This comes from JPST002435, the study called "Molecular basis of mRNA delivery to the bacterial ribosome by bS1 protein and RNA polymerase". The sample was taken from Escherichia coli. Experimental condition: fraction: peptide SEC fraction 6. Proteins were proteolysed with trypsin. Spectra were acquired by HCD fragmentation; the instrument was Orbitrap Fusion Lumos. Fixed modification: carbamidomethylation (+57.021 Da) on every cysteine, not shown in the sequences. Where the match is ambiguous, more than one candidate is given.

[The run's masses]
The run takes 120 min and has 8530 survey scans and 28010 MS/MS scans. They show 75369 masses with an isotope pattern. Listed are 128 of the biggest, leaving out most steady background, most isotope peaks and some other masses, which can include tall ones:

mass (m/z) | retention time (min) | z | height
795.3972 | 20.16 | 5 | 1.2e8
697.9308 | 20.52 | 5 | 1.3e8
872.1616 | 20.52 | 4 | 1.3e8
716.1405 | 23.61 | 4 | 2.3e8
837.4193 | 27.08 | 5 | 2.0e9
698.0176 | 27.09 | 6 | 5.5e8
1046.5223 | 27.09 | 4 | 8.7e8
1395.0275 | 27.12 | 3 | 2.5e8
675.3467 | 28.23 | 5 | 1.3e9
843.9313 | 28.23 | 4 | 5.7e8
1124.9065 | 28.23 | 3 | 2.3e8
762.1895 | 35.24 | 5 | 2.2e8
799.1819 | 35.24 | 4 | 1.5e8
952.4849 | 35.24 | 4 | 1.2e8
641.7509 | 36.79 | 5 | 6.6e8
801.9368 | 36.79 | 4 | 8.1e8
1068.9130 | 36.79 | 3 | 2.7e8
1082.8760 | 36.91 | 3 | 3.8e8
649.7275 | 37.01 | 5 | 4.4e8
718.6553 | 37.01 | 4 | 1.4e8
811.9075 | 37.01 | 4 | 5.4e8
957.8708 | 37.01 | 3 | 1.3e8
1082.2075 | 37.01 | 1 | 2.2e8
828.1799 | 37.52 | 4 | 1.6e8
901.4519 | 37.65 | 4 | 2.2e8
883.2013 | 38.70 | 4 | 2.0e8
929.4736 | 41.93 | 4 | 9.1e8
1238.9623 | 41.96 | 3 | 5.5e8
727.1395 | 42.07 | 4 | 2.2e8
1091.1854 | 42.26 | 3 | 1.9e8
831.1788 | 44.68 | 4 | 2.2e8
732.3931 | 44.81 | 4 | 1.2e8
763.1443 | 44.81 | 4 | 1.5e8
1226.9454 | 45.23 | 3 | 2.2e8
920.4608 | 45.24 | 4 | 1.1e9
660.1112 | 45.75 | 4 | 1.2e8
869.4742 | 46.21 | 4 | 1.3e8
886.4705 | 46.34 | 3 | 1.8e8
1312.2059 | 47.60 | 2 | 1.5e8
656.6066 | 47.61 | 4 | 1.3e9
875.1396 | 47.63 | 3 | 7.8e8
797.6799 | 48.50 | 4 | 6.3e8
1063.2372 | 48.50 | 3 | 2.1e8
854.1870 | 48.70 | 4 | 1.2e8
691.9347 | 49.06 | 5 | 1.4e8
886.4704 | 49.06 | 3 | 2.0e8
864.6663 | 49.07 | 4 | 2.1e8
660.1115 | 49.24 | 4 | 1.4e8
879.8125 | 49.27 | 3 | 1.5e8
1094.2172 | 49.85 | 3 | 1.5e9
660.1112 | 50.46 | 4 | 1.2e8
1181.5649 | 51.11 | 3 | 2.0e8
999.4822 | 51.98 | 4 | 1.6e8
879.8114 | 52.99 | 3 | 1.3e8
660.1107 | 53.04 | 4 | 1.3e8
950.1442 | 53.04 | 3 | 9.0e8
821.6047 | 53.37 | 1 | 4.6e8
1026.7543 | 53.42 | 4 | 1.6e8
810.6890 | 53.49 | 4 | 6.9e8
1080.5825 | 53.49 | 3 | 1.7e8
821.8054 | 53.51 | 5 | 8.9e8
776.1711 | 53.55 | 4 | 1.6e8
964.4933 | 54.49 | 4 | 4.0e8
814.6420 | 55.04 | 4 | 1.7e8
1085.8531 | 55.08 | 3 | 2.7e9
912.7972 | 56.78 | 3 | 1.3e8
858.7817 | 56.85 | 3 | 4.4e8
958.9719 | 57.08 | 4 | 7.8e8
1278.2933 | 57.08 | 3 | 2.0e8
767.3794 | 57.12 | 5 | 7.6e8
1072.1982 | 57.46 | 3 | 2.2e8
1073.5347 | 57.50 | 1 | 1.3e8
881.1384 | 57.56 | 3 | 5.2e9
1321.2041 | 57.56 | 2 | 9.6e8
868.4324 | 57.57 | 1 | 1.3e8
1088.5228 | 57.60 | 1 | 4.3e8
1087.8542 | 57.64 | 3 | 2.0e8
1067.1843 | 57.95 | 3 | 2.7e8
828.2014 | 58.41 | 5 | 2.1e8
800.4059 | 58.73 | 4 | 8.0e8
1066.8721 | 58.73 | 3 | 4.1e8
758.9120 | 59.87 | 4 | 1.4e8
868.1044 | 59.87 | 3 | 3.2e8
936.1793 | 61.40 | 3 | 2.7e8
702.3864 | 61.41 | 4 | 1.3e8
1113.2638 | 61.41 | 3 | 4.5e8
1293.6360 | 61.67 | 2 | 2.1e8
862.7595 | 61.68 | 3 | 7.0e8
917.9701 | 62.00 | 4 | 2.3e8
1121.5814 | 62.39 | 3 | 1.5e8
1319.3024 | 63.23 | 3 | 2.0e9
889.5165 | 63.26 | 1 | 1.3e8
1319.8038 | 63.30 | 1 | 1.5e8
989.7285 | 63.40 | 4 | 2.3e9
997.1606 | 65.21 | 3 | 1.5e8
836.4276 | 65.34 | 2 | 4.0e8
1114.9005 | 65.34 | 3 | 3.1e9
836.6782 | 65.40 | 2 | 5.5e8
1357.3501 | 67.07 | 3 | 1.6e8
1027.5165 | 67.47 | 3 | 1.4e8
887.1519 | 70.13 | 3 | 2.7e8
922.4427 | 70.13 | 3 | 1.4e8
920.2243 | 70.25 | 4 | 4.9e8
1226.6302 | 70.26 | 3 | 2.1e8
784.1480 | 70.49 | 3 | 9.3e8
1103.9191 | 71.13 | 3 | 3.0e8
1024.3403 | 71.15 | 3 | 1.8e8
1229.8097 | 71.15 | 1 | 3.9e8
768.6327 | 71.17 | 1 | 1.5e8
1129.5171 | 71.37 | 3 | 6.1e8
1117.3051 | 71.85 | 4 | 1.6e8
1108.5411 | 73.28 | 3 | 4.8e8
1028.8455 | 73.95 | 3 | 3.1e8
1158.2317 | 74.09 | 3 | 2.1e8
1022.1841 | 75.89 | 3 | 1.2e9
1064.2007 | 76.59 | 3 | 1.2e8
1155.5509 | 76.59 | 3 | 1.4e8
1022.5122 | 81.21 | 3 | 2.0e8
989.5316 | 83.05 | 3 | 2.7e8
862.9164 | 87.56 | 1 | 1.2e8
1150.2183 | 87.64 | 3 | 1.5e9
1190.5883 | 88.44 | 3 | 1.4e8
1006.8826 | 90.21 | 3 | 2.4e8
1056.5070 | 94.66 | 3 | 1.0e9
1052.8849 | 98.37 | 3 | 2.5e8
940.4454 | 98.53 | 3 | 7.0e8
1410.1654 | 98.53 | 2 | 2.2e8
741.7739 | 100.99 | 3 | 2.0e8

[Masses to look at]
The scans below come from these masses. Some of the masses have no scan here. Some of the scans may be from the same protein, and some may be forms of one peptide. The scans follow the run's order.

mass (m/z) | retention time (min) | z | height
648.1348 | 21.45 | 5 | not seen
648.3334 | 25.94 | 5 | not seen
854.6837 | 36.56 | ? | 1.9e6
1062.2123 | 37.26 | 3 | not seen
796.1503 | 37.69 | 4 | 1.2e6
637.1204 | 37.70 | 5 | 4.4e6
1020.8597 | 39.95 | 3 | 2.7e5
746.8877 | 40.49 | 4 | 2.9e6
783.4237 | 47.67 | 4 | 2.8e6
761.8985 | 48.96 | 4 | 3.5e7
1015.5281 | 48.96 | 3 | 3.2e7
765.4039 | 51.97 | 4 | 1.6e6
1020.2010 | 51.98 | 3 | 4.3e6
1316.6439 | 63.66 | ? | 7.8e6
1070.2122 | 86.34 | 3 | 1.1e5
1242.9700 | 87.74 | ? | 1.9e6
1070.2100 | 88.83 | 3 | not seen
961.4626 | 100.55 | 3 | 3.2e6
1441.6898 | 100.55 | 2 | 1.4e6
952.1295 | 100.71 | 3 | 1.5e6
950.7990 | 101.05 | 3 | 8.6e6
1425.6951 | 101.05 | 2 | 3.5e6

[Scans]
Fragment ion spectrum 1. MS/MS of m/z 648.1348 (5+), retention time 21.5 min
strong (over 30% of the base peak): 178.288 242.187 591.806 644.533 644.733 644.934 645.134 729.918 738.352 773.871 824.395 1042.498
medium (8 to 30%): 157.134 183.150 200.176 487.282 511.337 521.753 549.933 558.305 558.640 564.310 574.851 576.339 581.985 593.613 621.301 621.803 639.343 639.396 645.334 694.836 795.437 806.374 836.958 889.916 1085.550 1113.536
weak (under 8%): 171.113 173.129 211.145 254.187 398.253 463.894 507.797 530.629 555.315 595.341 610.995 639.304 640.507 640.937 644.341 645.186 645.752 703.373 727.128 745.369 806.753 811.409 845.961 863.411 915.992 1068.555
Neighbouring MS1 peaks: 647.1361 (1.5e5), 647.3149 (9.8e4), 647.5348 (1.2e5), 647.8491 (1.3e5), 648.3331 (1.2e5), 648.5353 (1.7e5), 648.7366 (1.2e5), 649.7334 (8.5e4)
Match: RVAAIQNGKPIFYMTASFQAPEAGFEHQK
Confidence: 0.90
Next best: none close
From: Acyl-CoA thioesterase 2 (tesB, P0AGG3)
Assignments: 171.113 int(VA) | 183.150 int(PI-CO) | 211.145 int(PI) | 398.253 b4 | 511.337 b5 | 521.753 y9^2 | 530.629 b14^3 | 549.933 y15^3 | 564.310 b15^3 | 574.851 b11^2 | 593.613 y16^3 | 621.301 y11^2 | 621.803 y11^2+i | 639.396 b6 | 644.533 precursor-H2O^5 | 644.733 precursor-NH3^5 | 644.934 precursor-NH3^5+i | 645.134 precursor-NH3^5+2i | 645.334 precursor-NH3^5+3i | 694.836 y12^2 | 729.918 b13^2 | 738.352 y13^2 | 745.369 y6 | 773.871 y14^2 | 795.437 b14^2 | 824.395 y15^2 | 836.958 b15-H2O^2 | 845.961 b15^2 | 889.916 y16^2 | 915.992 b17-H2O^2 | 1042.498 y9 | 1113.536 y10

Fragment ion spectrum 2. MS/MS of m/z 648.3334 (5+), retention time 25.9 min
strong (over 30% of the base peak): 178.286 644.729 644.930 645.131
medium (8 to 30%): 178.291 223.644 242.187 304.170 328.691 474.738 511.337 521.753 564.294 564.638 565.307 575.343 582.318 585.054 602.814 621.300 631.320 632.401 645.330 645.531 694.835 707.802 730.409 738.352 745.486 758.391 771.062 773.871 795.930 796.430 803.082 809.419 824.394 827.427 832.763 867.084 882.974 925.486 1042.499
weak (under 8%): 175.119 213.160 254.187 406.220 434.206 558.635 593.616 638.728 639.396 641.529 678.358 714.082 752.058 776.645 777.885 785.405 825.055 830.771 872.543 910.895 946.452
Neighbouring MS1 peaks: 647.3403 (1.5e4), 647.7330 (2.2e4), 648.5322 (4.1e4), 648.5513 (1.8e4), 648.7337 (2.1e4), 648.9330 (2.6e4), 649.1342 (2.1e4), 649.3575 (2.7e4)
Compared with scan 1, the neutral mass is about 0.99 Da heavier. Shared peaks include scan 1's y9, y9^2, y11^2, y12^2, y13^2, y14^2, y15^2 and y16^3. Moved by the same mass, divided by the ion's charge: that scan's b11^2 to 575.343, b13^2 to 730.409, b14^2 to 795.930, b15^3 to 564.638.
Match: RVAAIQN[Deamidated]GKPIFYMTASFQAPEAGFEHQK
Confidence: 0.85
Next best: none close
From: Acyl-CoA thioesterase 2 (tesB, P0AGG3)
Assignments: 434.206 int(ASFQ) | 511.337 b5 | 521.753 y9^2 | 564.638 b15^3 | 575.343 b11^2 | 593.616 y16^3 | 621.300 y11^2 | 639.396 b6 | 644.729 precursor-H2O^5 | 644.930 precursor-NH3^5 | 645.131 precursor-NH3^5+i | 645.330 precursor-NH3^5+2i | 645.531 precursor-NH3^5+3i | 694.835 y12^2 | 730.409 b13^2 | 738.352 y13^2 | 773.871 y14^2 | 795.930 b14^2 | 796.430 b14^2+i | 824.394 y15^2 | 867.084 y23^3 | 925.486 b17^2 | 1042.499 y9

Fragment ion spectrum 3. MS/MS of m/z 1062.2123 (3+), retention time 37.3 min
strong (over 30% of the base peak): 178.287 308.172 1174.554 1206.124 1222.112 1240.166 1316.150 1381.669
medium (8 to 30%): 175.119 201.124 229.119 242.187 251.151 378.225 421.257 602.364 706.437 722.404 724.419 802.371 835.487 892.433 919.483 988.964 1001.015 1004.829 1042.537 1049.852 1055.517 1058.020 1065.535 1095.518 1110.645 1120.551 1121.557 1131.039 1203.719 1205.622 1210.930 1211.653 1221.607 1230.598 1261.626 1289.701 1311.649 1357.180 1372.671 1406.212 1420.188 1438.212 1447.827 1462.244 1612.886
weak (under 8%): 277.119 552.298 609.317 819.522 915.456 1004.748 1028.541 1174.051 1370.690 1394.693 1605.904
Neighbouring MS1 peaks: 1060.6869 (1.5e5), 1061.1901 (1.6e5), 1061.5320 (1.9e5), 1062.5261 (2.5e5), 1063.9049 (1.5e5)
Match: AVHIMGLLSAGGVHSHEDHIMAMVELAAER via the M+3 peak
Confidence: 0.90
Next best: none close
From: 2,3-bisphosphoglycerate-independent phosphoglycerate mutase (gpmI, Q8XDE9)
Assignments: 175.119 y1 | 308.172 b3 | 421.257 b4 | 552.298 b5 | 609.317 b6 | 722.404 b7 | 835.487 b8 | 1055.517 precursor-NH3^3 | 1120.551 y10 | 1121.557 y10+i | 1174.051 y22^2 | 1174.554 y22^2+i | 1230.598 y23^2 | 1370.690 y12

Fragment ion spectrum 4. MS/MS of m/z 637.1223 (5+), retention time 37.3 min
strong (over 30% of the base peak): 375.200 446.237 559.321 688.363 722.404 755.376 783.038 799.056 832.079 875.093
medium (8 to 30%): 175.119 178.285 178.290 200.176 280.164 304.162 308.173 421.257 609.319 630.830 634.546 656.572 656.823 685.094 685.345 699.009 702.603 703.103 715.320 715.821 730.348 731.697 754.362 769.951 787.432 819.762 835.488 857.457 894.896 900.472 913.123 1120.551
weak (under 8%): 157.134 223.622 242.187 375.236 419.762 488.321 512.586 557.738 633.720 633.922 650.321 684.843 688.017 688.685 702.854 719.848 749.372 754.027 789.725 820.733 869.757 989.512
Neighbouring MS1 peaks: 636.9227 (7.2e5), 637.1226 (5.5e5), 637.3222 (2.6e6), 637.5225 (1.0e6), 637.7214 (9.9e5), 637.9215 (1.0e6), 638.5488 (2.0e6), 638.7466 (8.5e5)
Match: AVHIMGLLSAGGVHSHEDHIMAMVELAAER
Confidence: 0.99
Next best: none close
From: 2,3-bisphosphoglycerate-independent phosphoglycerate mutase (gpmI, Q8XDE9)
Assignments: 175.119 y1 | 223.622 y4^2 | 280.164 y5^2 | 304.162 y2 | 308.173 b3 | 375.200 y3 | 421.257 b4 | 446.237 y4 | 559.321 y5 | 609.319 b6 | 633.720 precursor-NH3^5 | 633.922 precursor-NH3^5+i | 650.321 b19^3 | 688.017 b20^3 | 688.363 y6 | 722.404 b7 | 730.348 y20^3 | 731.697 b21^3 | 754.027 y21^3 | 754.362 y21^3+i | 755.376 b22^3 | 783.038 y22^3 | 787.432 y7 | 799.056 b23^3 | 820.733 y23^3 | 832.079 b24^3 | 835.488 b8 | 875.093 b25^3 | 900.472 y8-H2O | 989.512 y9 | 1120.551 y10

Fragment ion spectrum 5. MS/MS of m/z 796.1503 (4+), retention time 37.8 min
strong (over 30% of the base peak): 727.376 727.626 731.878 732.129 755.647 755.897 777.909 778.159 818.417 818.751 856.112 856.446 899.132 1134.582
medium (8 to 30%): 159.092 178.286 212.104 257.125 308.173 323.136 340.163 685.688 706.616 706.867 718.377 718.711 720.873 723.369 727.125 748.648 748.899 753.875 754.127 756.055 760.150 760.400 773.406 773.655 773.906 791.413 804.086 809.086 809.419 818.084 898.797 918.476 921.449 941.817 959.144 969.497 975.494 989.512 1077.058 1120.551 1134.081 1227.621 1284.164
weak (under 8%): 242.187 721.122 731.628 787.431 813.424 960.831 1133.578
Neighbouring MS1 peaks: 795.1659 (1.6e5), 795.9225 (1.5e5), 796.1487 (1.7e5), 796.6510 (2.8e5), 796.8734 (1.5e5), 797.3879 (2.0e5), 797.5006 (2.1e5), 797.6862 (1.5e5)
The same neutral mass as scan 4, in a different charge state and at about the same time. Recurring here: that scan's b3, y7, y9 and y10.
Match: AVHIMGLLSAGGVHSHEDHIMAMVELAAER
Confidence: 0.60
Next best: none close
From: 2,3-bisphosphoglycerate-independent phosphoglycerate mutase (gpmI, Q8XDE9), if the peptide is right
Assignments: 308.173 b3 | 787.431 y7 | 918.476 y8 | 989.512 y9 | 1120.551 y10

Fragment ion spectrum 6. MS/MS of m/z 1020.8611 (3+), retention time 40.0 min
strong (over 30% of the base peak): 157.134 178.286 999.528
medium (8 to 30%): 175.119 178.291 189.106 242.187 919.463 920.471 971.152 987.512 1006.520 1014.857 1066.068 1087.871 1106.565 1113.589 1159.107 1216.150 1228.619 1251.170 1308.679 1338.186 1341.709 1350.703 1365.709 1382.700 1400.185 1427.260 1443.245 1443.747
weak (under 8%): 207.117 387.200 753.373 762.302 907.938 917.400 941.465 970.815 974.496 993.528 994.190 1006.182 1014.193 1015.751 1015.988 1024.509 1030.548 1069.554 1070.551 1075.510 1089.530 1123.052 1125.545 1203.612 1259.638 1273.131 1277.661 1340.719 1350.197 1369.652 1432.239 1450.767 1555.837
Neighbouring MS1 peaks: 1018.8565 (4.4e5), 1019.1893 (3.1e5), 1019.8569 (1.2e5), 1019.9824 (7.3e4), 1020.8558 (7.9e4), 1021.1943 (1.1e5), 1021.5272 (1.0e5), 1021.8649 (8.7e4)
Match: TPVM[Oxidation]DALWANRPHTLIDASGLEVGLPDR
Confidence: 0.90
Next best: none close
From: 2,3-bisphosphoglycerate-independent phosphoglycerate mutase (gpmI, Q8XDE9)
Assignments: 175.119 y1 | 387.200 y3 | 753.373 b13^2 | 974.496 b17^2 | 999.528 precursor-CH4SO^3 | 1014.857 precursor-H2O^3 | 1030.548 y19^2 | 1066.068 y20^2 | 1113.589 y11 | 1159.107 y21^2 | 1228.619 y12 | 1251.170 y23^2 | 1308.679 y24^2 | 1341.709 y13 | 1555.837 y15

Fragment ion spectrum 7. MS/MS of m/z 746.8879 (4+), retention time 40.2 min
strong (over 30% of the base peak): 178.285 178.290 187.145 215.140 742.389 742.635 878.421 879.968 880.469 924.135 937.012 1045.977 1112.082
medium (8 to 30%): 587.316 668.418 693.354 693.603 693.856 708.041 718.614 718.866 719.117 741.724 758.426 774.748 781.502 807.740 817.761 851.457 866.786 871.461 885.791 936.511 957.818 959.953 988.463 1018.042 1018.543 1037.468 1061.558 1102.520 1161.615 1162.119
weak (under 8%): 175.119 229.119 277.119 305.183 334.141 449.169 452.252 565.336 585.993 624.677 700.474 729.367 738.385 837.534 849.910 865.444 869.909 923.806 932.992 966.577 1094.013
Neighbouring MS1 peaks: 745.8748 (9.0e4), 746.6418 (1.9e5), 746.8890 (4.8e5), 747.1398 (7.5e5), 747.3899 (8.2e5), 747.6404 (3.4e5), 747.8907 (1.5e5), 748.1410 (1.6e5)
Match: KPMVLVILDGYGYREEQQDNAIFSAK
Confidence: 0.90
Next best: none close
From: 2,3-bisphosphoglycerate-independent phosphoglycerate mutase (gpmI, Q8XDE9)
Assignments: 305.183 y3 | 452.252 y4 | 565.336 y5 | 668.418 b6 | 742.389 precursor-H2O^4 | 742.635 precursor-NH3^4 | 781.502 b7 | 849.910 y14^2 | 865.444 y8 | 869.909 y15-NH3^2 | 878.421 y15^2 | 959.953 y16^2 | 988.463 y17^2 | 1037.468 y18-NH3^2 | 1045.977 y18^2 | 1094.013 y19-NH3^2 | 1102.520 y19^2

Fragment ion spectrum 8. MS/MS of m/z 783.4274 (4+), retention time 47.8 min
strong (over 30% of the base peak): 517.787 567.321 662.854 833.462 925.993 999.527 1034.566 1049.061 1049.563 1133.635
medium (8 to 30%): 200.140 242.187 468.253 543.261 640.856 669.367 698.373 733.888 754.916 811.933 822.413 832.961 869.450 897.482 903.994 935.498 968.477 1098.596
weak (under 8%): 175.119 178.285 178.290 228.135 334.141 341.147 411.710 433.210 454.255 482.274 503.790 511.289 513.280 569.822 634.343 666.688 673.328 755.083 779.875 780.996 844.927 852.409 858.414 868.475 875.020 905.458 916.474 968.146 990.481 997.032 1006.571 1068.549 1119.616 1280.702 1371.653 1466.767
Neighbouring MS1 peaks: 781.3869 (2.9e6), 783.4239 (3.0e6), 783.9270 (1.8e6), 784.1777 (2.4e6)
Match: DRPLPQDLVVFGEVGLAGEIRPVPSGQER
Confidence: 0.99
Next best: none close
From: DNA repair protein RadA (radA, P24554)
Assignments: 175.119 y1 | 334.141 int(FGE) | 341.147 int(PQD) | 411.710 b7^2 | 433.210 int(VFGE) | 468.253 b8^2 | 482.274 b4 | 513.280 y9^2 | 517.787 b9^2 | 567.321 b10^2 | 569.822 y10^2 | 634.343 y11^2 | 640.856 b11^2 | 662.854 y12^2 | 666.688 y19^3 | 669.367 b12^2 | 673.328 y6 | 698.373 y13^2 | 733.888 b13^2 | 754.916 y14^2 | 811.933 b15^2 | 822.413 b7 | 832.961 y16^2 | 833.462 y16^2+i | 868.475 b16^2 | 869.450 y8 | 897.482 y17^2 | 903.994 b17^2 | 925.993 y18^2 | 935.498 b8 | 997.032 b19^2 | 999.527 y19^2 | 1006.571 a9 | 1034.566 b9 | 1049.061 y20^2 | 1049.563 y20^2+i | 1098.596 y21^2 | 1133.635 b10 | 1280.702 b11 | 1466.767 b13

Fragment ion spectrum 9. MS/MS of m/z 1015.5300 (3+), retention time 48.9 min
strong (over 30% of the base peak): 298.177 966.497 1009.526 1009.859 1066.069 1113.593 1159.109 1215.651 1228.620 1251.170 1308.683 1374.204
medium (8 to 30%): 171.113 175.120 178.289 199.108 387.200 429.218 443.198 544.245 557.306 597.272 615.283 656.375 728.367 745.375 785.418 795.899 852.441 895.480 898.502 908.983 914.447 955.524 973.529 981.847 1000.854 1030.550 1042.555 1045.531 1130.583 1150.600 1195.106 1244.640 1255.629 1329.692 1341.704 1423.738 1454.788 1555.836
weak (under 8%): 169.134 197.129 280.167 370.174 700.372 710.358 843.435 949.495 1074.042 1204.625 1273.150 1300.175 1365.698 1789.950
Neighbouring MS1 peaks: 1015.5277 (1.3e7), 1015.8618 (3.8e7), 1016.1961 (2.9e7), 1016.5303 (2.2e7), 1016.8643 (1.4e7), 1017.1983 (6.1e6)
Compared with scan 6, this peptide measures about 15.99 Da lighter. Recurring here: that scan's y12, y13, y15, y19^2, y20^2, y21^2, y23^2 and y24^2. Moved by the same mass, divided by the ion's charge: that scan's b13^2 to 745.375, b17^2 to 966.497.
Match: TPVMDALWANRPHTLIDASGLEVGLPDR
Confidence: 0.99
Next best: none close
From: 2,3-bisphosphoglycerate-independent phosphoglycerate mutase (gpmI, Q8XDE9)
Assignments: 169.134 int(PV-CO) | 171.113 a2 | 175.120 y1 | 197.129 int(PV) | 199.108 b2 | 280.167 b3-H2O | 298.177 b3 | 370.174 y3-NH3 | 387.200 y3 | 429.218 b4 | 443.198 int(PVMD) | 544.245 b5 | 557.306 y5 | 597.272 b6-H2O | 615.283 b6 | 656.375 y6 | 700.372 a7 | 710.358 b7-H2O | 728.367 b7 | 745.375 b13^2 | 785.418 y7 | 795.899 b14^2 | 843.435 b15-H2O^2 | 852.441 b15^2 | 895.480 y17^2 | 898.502 y8 | 908.983 b16^2 | 914.447 b8 | 949.495 y26^3 | 955.524 y9 | 966.497 b17^2 | 973.529 y18^2 | 981.847 y27^3 | 1009.526 precursor-H2O^3 | 1009.859 precursor-NH3^3 | 1030.550 y19^2 | 1042.555 y10 | 1045.531 b19^2 | 1066.069 y20^2 | 1074.042 b20^2 | 1113.593 y11 | 1130.583 b21^2 | 1150.600 y21-NH3^2 | 1159.109 y21^2 | 1195.106 b22^2 | 1215.651 y22^2 | 1228.620 y12 | 1244.640 b23^2 | 1251.170 y23^2 | 1255.629 b11 | 1273.150 b24^2 | 1300.175 y24-NH3^2 | 1308.683 y24^2 | 1329.692 b25^2 | 1341.704 y13 | 1365.698 y25-NH3^2 | 1374.204 y25^2 | 1423.738 y26^2 | 1454.788 y14 | 1555.836 y15 | 1789.950 y17

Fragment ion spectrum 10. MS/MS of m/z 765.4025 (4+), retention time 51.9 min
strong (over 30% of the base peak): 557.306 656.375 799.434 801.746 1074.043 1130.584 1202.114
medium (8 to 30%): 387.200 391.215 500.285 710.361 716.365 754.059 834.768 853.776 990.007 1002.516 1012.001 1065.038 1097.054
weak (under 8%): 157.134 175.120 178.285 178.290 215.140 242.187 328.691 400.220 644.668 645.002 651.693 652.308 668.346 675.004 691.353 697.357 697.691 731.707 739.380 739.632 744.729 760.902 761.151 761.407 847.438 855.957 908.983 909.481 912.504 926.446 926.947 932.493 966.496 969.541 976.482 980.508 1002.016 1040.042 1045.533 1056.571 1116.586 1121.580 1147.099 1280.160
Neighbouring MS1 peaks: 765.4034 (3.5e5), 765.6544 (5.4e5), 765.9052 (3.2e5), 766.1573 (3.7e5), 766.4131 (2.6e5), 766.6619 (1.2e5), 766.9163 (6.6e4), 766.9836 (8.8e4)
Match: TPVMDALWANRPHTLIDASGLE[Methyl]VGLPDR
Confidence: 0.40
Next best: none close
From: 2,3-bisphosphoglycerate-independent phosphoglycerate mutase (gpmI, Q8XDE9), if the peptide is right
Assignments: 175.120 y1 | 215.140 int(TL) | 328.691 y6^2 | 387.200 y3 | 391.215 y7-H2O^2 | 400.220 y7^2 | 500.285 y4 | 557.306 y5 | 644.668 b17^3 | 645.002 b17^3+i | 656.375 y6 | 668.346 b18^3 | 697.357 b19^3 | 697.691 b19^3+i | 710.361 b7-H2O | 716.365 b20^3 | 754.059 b21^3 | 760.902 precursor-H2O^4 | 761.151 precursor-NH3^4 | 761.407 precursor-NH3^4+i | 799.434 y7 | 801.746 b22^3 | 834.768 b23^3 | 853.776 b24^3 | 908.983 b16^2 | 909.481 b16^2+i | 966.496 b17^2 | 969.541 y9 | 1002.016 b18^2 | 1002.516 b18^2+i | 1045.533 b19^2 | 1056.571 y10 | 1065.038 b20-H2O^2 | 1074.043 b20^2 | 1121.580 b21-H2O^2 | 1130.584 b21^2 | 1202.114 b22^2 | 1280.160 b24^2

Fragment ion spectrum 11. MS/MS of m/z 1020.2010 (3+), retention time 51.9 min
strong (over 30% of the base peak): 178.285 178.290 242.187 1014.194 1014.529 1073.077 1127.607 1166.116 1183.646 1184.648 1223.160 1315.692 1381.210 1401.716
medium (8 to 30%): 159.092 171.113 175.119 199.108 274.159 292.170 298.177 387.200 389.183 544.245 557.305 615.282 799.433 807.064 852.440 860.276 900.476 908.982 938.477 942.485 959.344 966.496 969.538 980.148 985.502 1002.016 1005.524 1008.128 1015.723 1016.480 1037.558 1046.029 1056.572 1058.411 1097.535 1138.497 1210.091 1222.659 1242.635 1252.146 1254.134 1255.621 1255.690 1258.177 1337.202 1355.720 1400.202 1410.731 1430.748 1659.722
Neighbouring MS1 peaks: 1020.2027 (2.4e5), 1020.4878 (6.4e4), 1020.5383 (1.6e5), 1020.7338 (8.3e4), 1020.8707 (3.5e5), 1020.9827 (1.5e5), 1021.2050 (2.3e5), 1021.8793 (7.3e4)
Relative to scan 9, the neutral mass is about 14.01 Da heavier. Shared peaks include that scan's b6, b11, b15^2, b16^2, b17^2, y1, y3 and y5. Moved by the same mass: scan 9's y7 to 799.433, y9 to 969.538, y10 to 1056.572, y11 to 1127.607, y12 to 1242.635.
Match: TPVMDALWANRPHTLIDASGLE[Methyl]VGLPDR
Confidence: 0.85
Next best: none close
From: 2,3-bisphosphoglycerate-independent phosphoglycerate mutase (gpmI, Q8XDE9)
Assignments: 159.092 immonium W | 171.113 a2 | 175.119 y1 | 199.108 b2 | 298.177 b3 | 387.200 y3 | 544.245 b5 | 557.305 y5 | 615.282 b6 | 799.433 y7 | 852.440 b15^2 | 900.476 b16-NH3^2 | 908.982 b16^2 | 966.496 b17^2 | 969.538 y9 | 1002.016 b18^2 | 1014.194 precursor-H2O^3 | 1014.529 precursor-NH3^3 | 1037.558 y19^2 | 1056.572 y10 | 1073.077 y20^2 | 1127.607 y11 | 1166.116 y21^2 | 1222.659 y22^2 | 1223.160 y22^2+i | 1242.635 y12 | 1255.621 b11 | 1258.177 y23^2 | 1315.692 y24^2 | 1355.720 y13 | 1381.210 y25^2 | 1430.748 y26^2

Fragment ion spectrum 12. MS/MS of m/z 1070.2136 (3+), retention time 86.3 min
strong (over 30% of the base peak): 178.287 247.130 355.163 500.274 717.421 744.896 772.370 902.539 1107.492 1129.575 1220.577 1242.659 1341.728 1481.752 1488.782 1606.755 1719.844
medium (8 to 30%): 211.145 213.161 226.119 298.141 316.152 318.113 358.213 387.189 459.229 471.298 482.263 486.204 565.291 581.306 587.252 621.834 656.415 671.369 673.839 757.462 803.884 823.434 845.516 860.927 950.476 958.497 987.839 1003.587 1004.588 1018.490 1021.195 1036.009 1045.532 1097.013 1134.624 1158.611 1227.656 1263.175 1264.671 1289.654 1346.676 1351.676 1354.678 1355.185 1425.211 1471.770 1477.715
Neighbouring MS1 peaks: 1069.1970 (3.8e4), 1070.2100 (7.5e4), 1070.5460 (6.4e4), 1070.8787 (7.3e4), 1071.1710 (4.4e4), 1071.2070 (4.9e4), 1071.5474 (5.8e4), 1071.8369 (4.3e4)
Match: LSDIAPTM[Oxidation]LSLMGMEIPQEMTGKPLFIVE via the M+1 peak
Confidence: 0.95
Next best: none close
From: 2,3-bisphosphoglycerate-independent phosphoglycerate mutase (gpmI, Q8XDE9)
Assignments: 211.145 int(IP) | 213.161 int(IV) | 226.119 int(PQ) | 247.130 y2 | 298.141 b3-H2O | 316.152 b3 | 318.113 int(GME) | 355.163 int(PQE) | 358.213 int(PLF) | 387.189 int(SDIA) | 459.229 int(PTM[Oxidation]L) | 471.298 int(PLFI) | 482.263 b5-H2O | 486.204 int(PQEM) | 500.274 b5 | 587.252 int(PQEMT) | 717.421 y6 | 744.896 y13^2 | 845.516 y7 | 902.539 y8 | 958.497 b9 | 1003.587 y9 | 1004.588 y9+i | 1045.532 b10 | 1134.624 y10 | 1158.611 b11 | 1289.654 b12 | 1346.676 b13 | 1354.678 y24^2 | 1355.185 y24^2+i | 1477.715 b14 | 1488.782 y13 | 1606.755 b15 | 1719.844 b16

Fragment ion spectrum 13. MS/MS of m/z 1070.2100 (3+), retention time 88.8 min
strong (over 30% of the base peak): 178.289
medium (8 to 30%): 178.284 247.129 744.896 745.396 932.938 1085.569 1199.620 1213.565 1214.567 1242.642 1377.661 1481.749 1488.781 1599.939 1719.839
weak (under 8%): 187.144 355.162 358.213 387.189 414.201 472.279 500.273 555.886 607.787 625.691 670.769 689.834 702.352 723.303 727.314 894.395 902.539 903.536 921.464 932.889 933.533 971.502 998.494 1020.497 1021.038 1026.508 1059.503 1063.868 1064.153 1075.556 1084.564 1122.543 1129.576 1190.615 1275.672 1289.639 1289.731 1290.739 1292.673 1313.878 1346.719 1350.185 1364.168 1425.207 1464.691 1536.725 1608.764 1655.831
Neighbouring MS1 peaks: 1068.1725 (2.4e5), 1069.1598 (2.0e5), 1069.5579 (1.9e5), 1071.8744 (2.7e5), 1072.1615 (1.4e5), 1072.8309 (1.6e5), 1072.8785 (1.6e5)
Match: LSDIAPTMLSLM[Oxidation]GMEIPQEMTGKPLFIVE via the M+1 peak
Confidence: 0.60
Next best: none close
From: 2,3-bisphosphoglycerate-independent phosphoglycerate mutase (gpmI, Q8XDE9), if the peptide is right
Assignments: 247.129 y2 | 472.279 a5 | 500.273 b5 | 744.896 y13^2 | 745.396 y13^2+i | 902.539 y8 | 903.536 y8+i | 1063.868 precursor-H2O^3 | 1488.781 y13 | 1719.839 b16

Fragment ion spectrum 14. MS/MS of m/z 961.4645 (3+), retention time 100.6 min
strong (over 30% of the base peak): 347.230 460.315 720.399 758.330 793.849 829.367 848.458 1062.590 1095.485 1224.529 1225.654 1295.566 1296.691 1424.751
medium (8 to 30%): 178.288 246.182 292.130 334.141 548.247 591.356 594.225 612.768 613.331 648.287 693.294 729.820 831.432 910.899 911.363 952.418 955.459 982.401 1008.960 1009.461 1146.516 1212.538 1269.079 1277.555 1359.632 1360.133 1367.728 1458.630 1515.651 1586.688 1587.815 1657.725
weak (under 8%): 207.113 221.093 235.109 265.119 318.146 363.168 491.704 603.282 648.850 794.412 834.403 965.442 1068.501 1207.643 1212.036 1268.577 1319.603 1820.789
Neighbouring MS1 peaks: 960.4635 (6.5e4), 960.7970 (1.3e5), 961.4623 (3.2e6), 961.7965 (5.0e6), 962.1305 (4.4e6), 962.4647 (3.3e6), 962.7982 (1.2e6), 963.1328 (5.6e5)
Match: FGEMEVW[Dioxidation]ALEAYGAAYTLQEMLTVK
Confidence: 0.90
Next best: none close
From: DNA-directed RNA polymerase subunit beta (rpoB, P0A8V4)
Assignments: 207.113 int(AY-CO) | 221.093 int(YG) | 235.109 int(AY) | 246.182 y2 | 265.119 int(YT) | 292.130 int(AYG) | 318.146 int(VW[Dioxidation]) | 334.141 b3 | 347.230 y3 | 363.168 int(AYGA) | 460.315 y4 | 591.356 y5 | 594.225 b5 | 613.331 y10^2 | 648.850 y11^2 | 693.294 b6 | 720.399 y6 | 794.412 y14^2 | 831.432 y7-NH3 | 848.458 y7 | 911.363 b7 | 955.459 precursor-H2O^3 | 982.401 b8 | 1062.590 y9 | 1095.485 b9 | 1207.643 y10-H2O | 1224.529 b10 | 1225.654 y10 | 1277.555 b11-H2O | 1295.566 b11 | 1296.691 y11 | 1359.632 y24-NH3^2 | 1360.133 y24-NH3^2+i | 1367.728 y12 | 1424.751 y13 | 1458.630 b12 | 1515.651 b13 | 1586.688 b14 | 1587.815 y14 | 1657.725 b15 | 1820.789 b16

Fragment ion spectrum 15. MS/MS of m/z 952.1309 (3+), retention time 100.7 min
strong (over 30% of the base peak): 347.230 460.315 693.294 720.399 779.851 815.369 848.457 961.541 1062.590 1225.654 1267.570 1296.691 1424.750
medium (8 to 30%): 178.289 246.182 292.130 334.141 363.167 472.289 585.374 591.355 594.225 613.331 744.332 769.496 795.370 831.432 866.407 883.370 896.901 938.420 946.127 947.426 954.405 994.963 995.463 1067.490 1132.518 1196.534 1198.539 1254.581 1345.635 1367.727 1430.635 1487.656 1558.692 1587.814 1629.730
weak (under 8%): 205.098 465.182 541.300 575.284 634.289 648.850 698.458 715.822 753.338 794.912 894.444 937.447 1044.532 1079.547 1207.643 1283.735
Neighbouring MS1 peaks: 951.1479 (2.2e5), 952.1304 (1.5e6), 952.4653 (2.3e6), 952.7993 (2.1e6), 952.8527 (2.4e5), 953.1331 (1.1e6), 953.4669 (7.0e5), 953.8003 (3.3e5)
Compared with scan 14, the neutral mass is about 28.00 Da lighter. Recurring here: scan 14's y9, y10, y10^2, y11, y11^2, y12, y13 and y14. Shifted by that mass: that scan's b7 to 883.370, b8 to 954.405, b9 to 1067.490, b10 to 1196.534, b11 to 1267.570.
Match: FGEMEVW[Trp->Kynurenin]ALEAYGAAYTLQEMLTVK
Confidence: 0.90
Next best: none close
From: DNA-directed RNA polymerase subunit beta (rpoB, P0A8V4)
Assignments: 205.098 b2 | 246.182 y2 | 292.130 int(AYG) | 334.141 b3 | 347.230 y3 | 363.167 int(AYGA) | 460.315 y4 | 465.182 b4 | 591.355 y5 | 594.225 b5 | 613.331 y10^2 | 648.850 y11^2 | 693.294 b6 | 720.399 y6 | 831.432 y7-NH3 | 848.457 y7 | 883.370 b7 | 894.444 y16^2 | 946.127 precursor-H2O^3 | 954.405 b8 | 961.541 y8 | 1062.590 y9 | 1067.490 b9 | 1196.534 b10 | 1207.643 y10-H2O | 1225.654 y10 | 1267.570 b11 | 1296.691 y11 | 1345.635 y24-NH3^2 | 1367.727 y12 | 1424.750 y13 | 1430.635 b12 | 1487.656 b13 | 1558.692 b14 | 1587.814 y14 | 1629.730 b15

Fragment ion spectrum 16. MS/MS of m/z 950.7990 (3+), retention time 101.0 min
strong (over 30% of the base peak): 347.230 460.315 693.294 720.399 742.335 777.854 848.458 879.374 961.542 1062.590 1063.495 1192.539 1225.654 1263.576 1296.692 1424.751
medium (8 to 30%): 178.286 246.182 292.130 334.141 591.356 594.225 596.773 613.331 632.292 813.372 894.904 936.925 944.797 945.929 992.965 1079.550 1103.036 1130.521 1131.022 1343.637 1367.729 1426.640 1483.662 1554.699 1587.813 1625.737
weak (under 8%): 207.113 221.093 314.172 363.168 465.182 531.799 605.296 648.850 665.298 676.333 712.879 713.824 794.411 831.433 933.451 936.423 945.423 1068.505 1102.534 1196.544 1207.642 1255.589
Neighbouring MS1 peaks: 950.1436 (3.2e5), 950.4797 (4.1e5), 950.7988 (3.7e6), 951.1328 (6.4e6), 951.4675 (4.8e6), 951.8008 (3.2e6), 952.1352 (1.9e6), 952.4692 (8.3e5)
Against scan 15, this peptide measures about 4.00 Da lighter. The peaks in common include scan 15's y9, y10, y10^2, y11, y11^2, y12, y13 and y14. Shifted by that mass: scan 15's b7 to 879.374, b9 to 1063.495, b10 to 1192.539, b11 to 1263.576, b12 to 1426.640.
Match: FGEMEVWALEAYGAAYTLQEMLTVK
Confidence: 0.99
Next best: none close
From: DNA-directed RNA polymerase subunit beta (rpoB, P0A8V4)
Assignments: 221.093 int(YG) | 246.182 y2 | 292.130 int(AYG) | 314.172 int(ALE) | 334.141 b3 | 347.230 y3 | 363.168 int(AYGA) | 460.315 y4 | 465.182 b4 | 531.799 y9^2 | 591.356 y5 | 594.225 b5 | 613.331 y10^2 | 648.850 y11^2 | 665.298 a6 | 693.294 b6 | 712.879 y13^2 | 720.399 y6 | 794.411 y14^2 | 831.433 y7-NH3 | 848.458 y7 | 879.374 b7 | 944.797 precursor-H2O^3 | 961.542 y8 | 1062.590 y9 | 1063.495 b9 | 1079.550 y19^2 | 1192.539 b10 | 1207.642 y10-H2O | 1225.654 y10 | 1263.576 b11 | 1296.692 y11 | 1343.637 y24-NH3^2 | 1367.729 y12 | 1424.751 y13 | 1426.640 b12 | 1483.662 b13 | 1554.699 b14 | 1587.813 y14 | 1625.737 b15

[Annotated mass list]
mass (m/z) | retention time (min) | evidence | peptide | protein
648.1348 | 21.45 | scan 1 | RVAAIQNGKPIFYMTASFQAPEAGFEHQK | tesB
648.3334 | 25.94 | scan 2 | RVAAIQN[Deamidated]GKPIFYMTASFQAPEAGFEHQK | tesB
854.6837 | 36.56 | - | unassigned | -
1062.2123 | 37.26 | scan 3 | AVHIMGLLSAGGVHSHEDHIMAMVELAAER via the M+3 peak | gpmI
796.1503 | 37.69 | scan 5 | AVHIMGLLSAGGVHSHEDHIMAMVELAAER (uncertain) | gpmI, if the peptide is right
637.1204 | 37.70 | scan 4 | AVHIMGLLSAGGVHSHEDHIMAMVELAAER | gpmI
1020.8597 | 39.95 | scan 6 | TPVM[Oxidation]DALWANRPHTLIDASGLEVGLPDR | gpmI
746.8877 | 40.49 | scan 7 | KPMVLVILDGYGYREEQQDNAIFSAK | gpmI
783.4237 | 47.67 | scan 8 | DRPLPQDLVVFGEVGLAGEIRPVPSGQER | radA
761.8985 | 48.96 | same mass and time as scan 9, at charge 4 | TPVMDALWANRPHTLIDASGLEVGLPDR | gpmI
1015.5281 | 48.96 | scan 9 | TPVMDALWANRPHTLIDASGLEVGLPDR | gpmI
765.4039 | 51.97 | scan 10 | TPVMDALWANRPHTLIDASGLE[Methyl]VGLPDR (only a guess) | gpmI, if the peptide is right
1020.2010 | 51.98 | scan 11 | TPVMDALWANRPHTLIDASGLE[Methyl]VGLPDR | gpmI
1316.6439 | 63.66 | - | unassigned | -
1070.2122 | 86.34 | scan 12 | LSDIAPTM[Oxidation]LSLMGMEIPQEMTGKPLFIVE via the M+1 peak | gpmI
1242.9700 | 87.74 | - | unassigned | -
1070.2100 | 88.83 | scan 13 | LSDIAPTMLSLM[Oxidation]GMEIPQEMTGKPLFIVE via the M+1 peak (uncertain) | gpmI, if the peptide is right
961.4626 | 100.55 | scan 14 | FGEMEVW[Dioxidation]ALEAYGAAYTLQEMLTVK | rpoB
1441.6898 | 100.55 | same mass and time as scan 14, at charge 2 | FGEMEVW[Dioxidation]ALEAYGAAYTLQEMLTVK | rpoB
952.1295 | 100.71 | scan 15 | FGEMEVW[Trp->Kynurenin]ALEAYGAAYTLQEMLTVK | rpoB
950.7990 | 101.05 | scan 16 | FGEMEVWALEAYGAAYTLQEMLTVK | rpoB
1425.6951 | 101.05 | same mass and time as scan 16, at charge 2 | FGEMEVWALEAYGAAYTLQEMLTVK | rpoB

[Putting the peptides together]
- Scans 3, 4, 6, 7, 9, 11 and 12: 4 peptides of 2,3-bisphosphoglycerate-independent phosphoglycerate mutase (gpmI, Q8XDE9). These scans cover residues 6-59, 112-141 and 486-514 of its 514 residues. Scans 5, 10 and 13 may belong here too.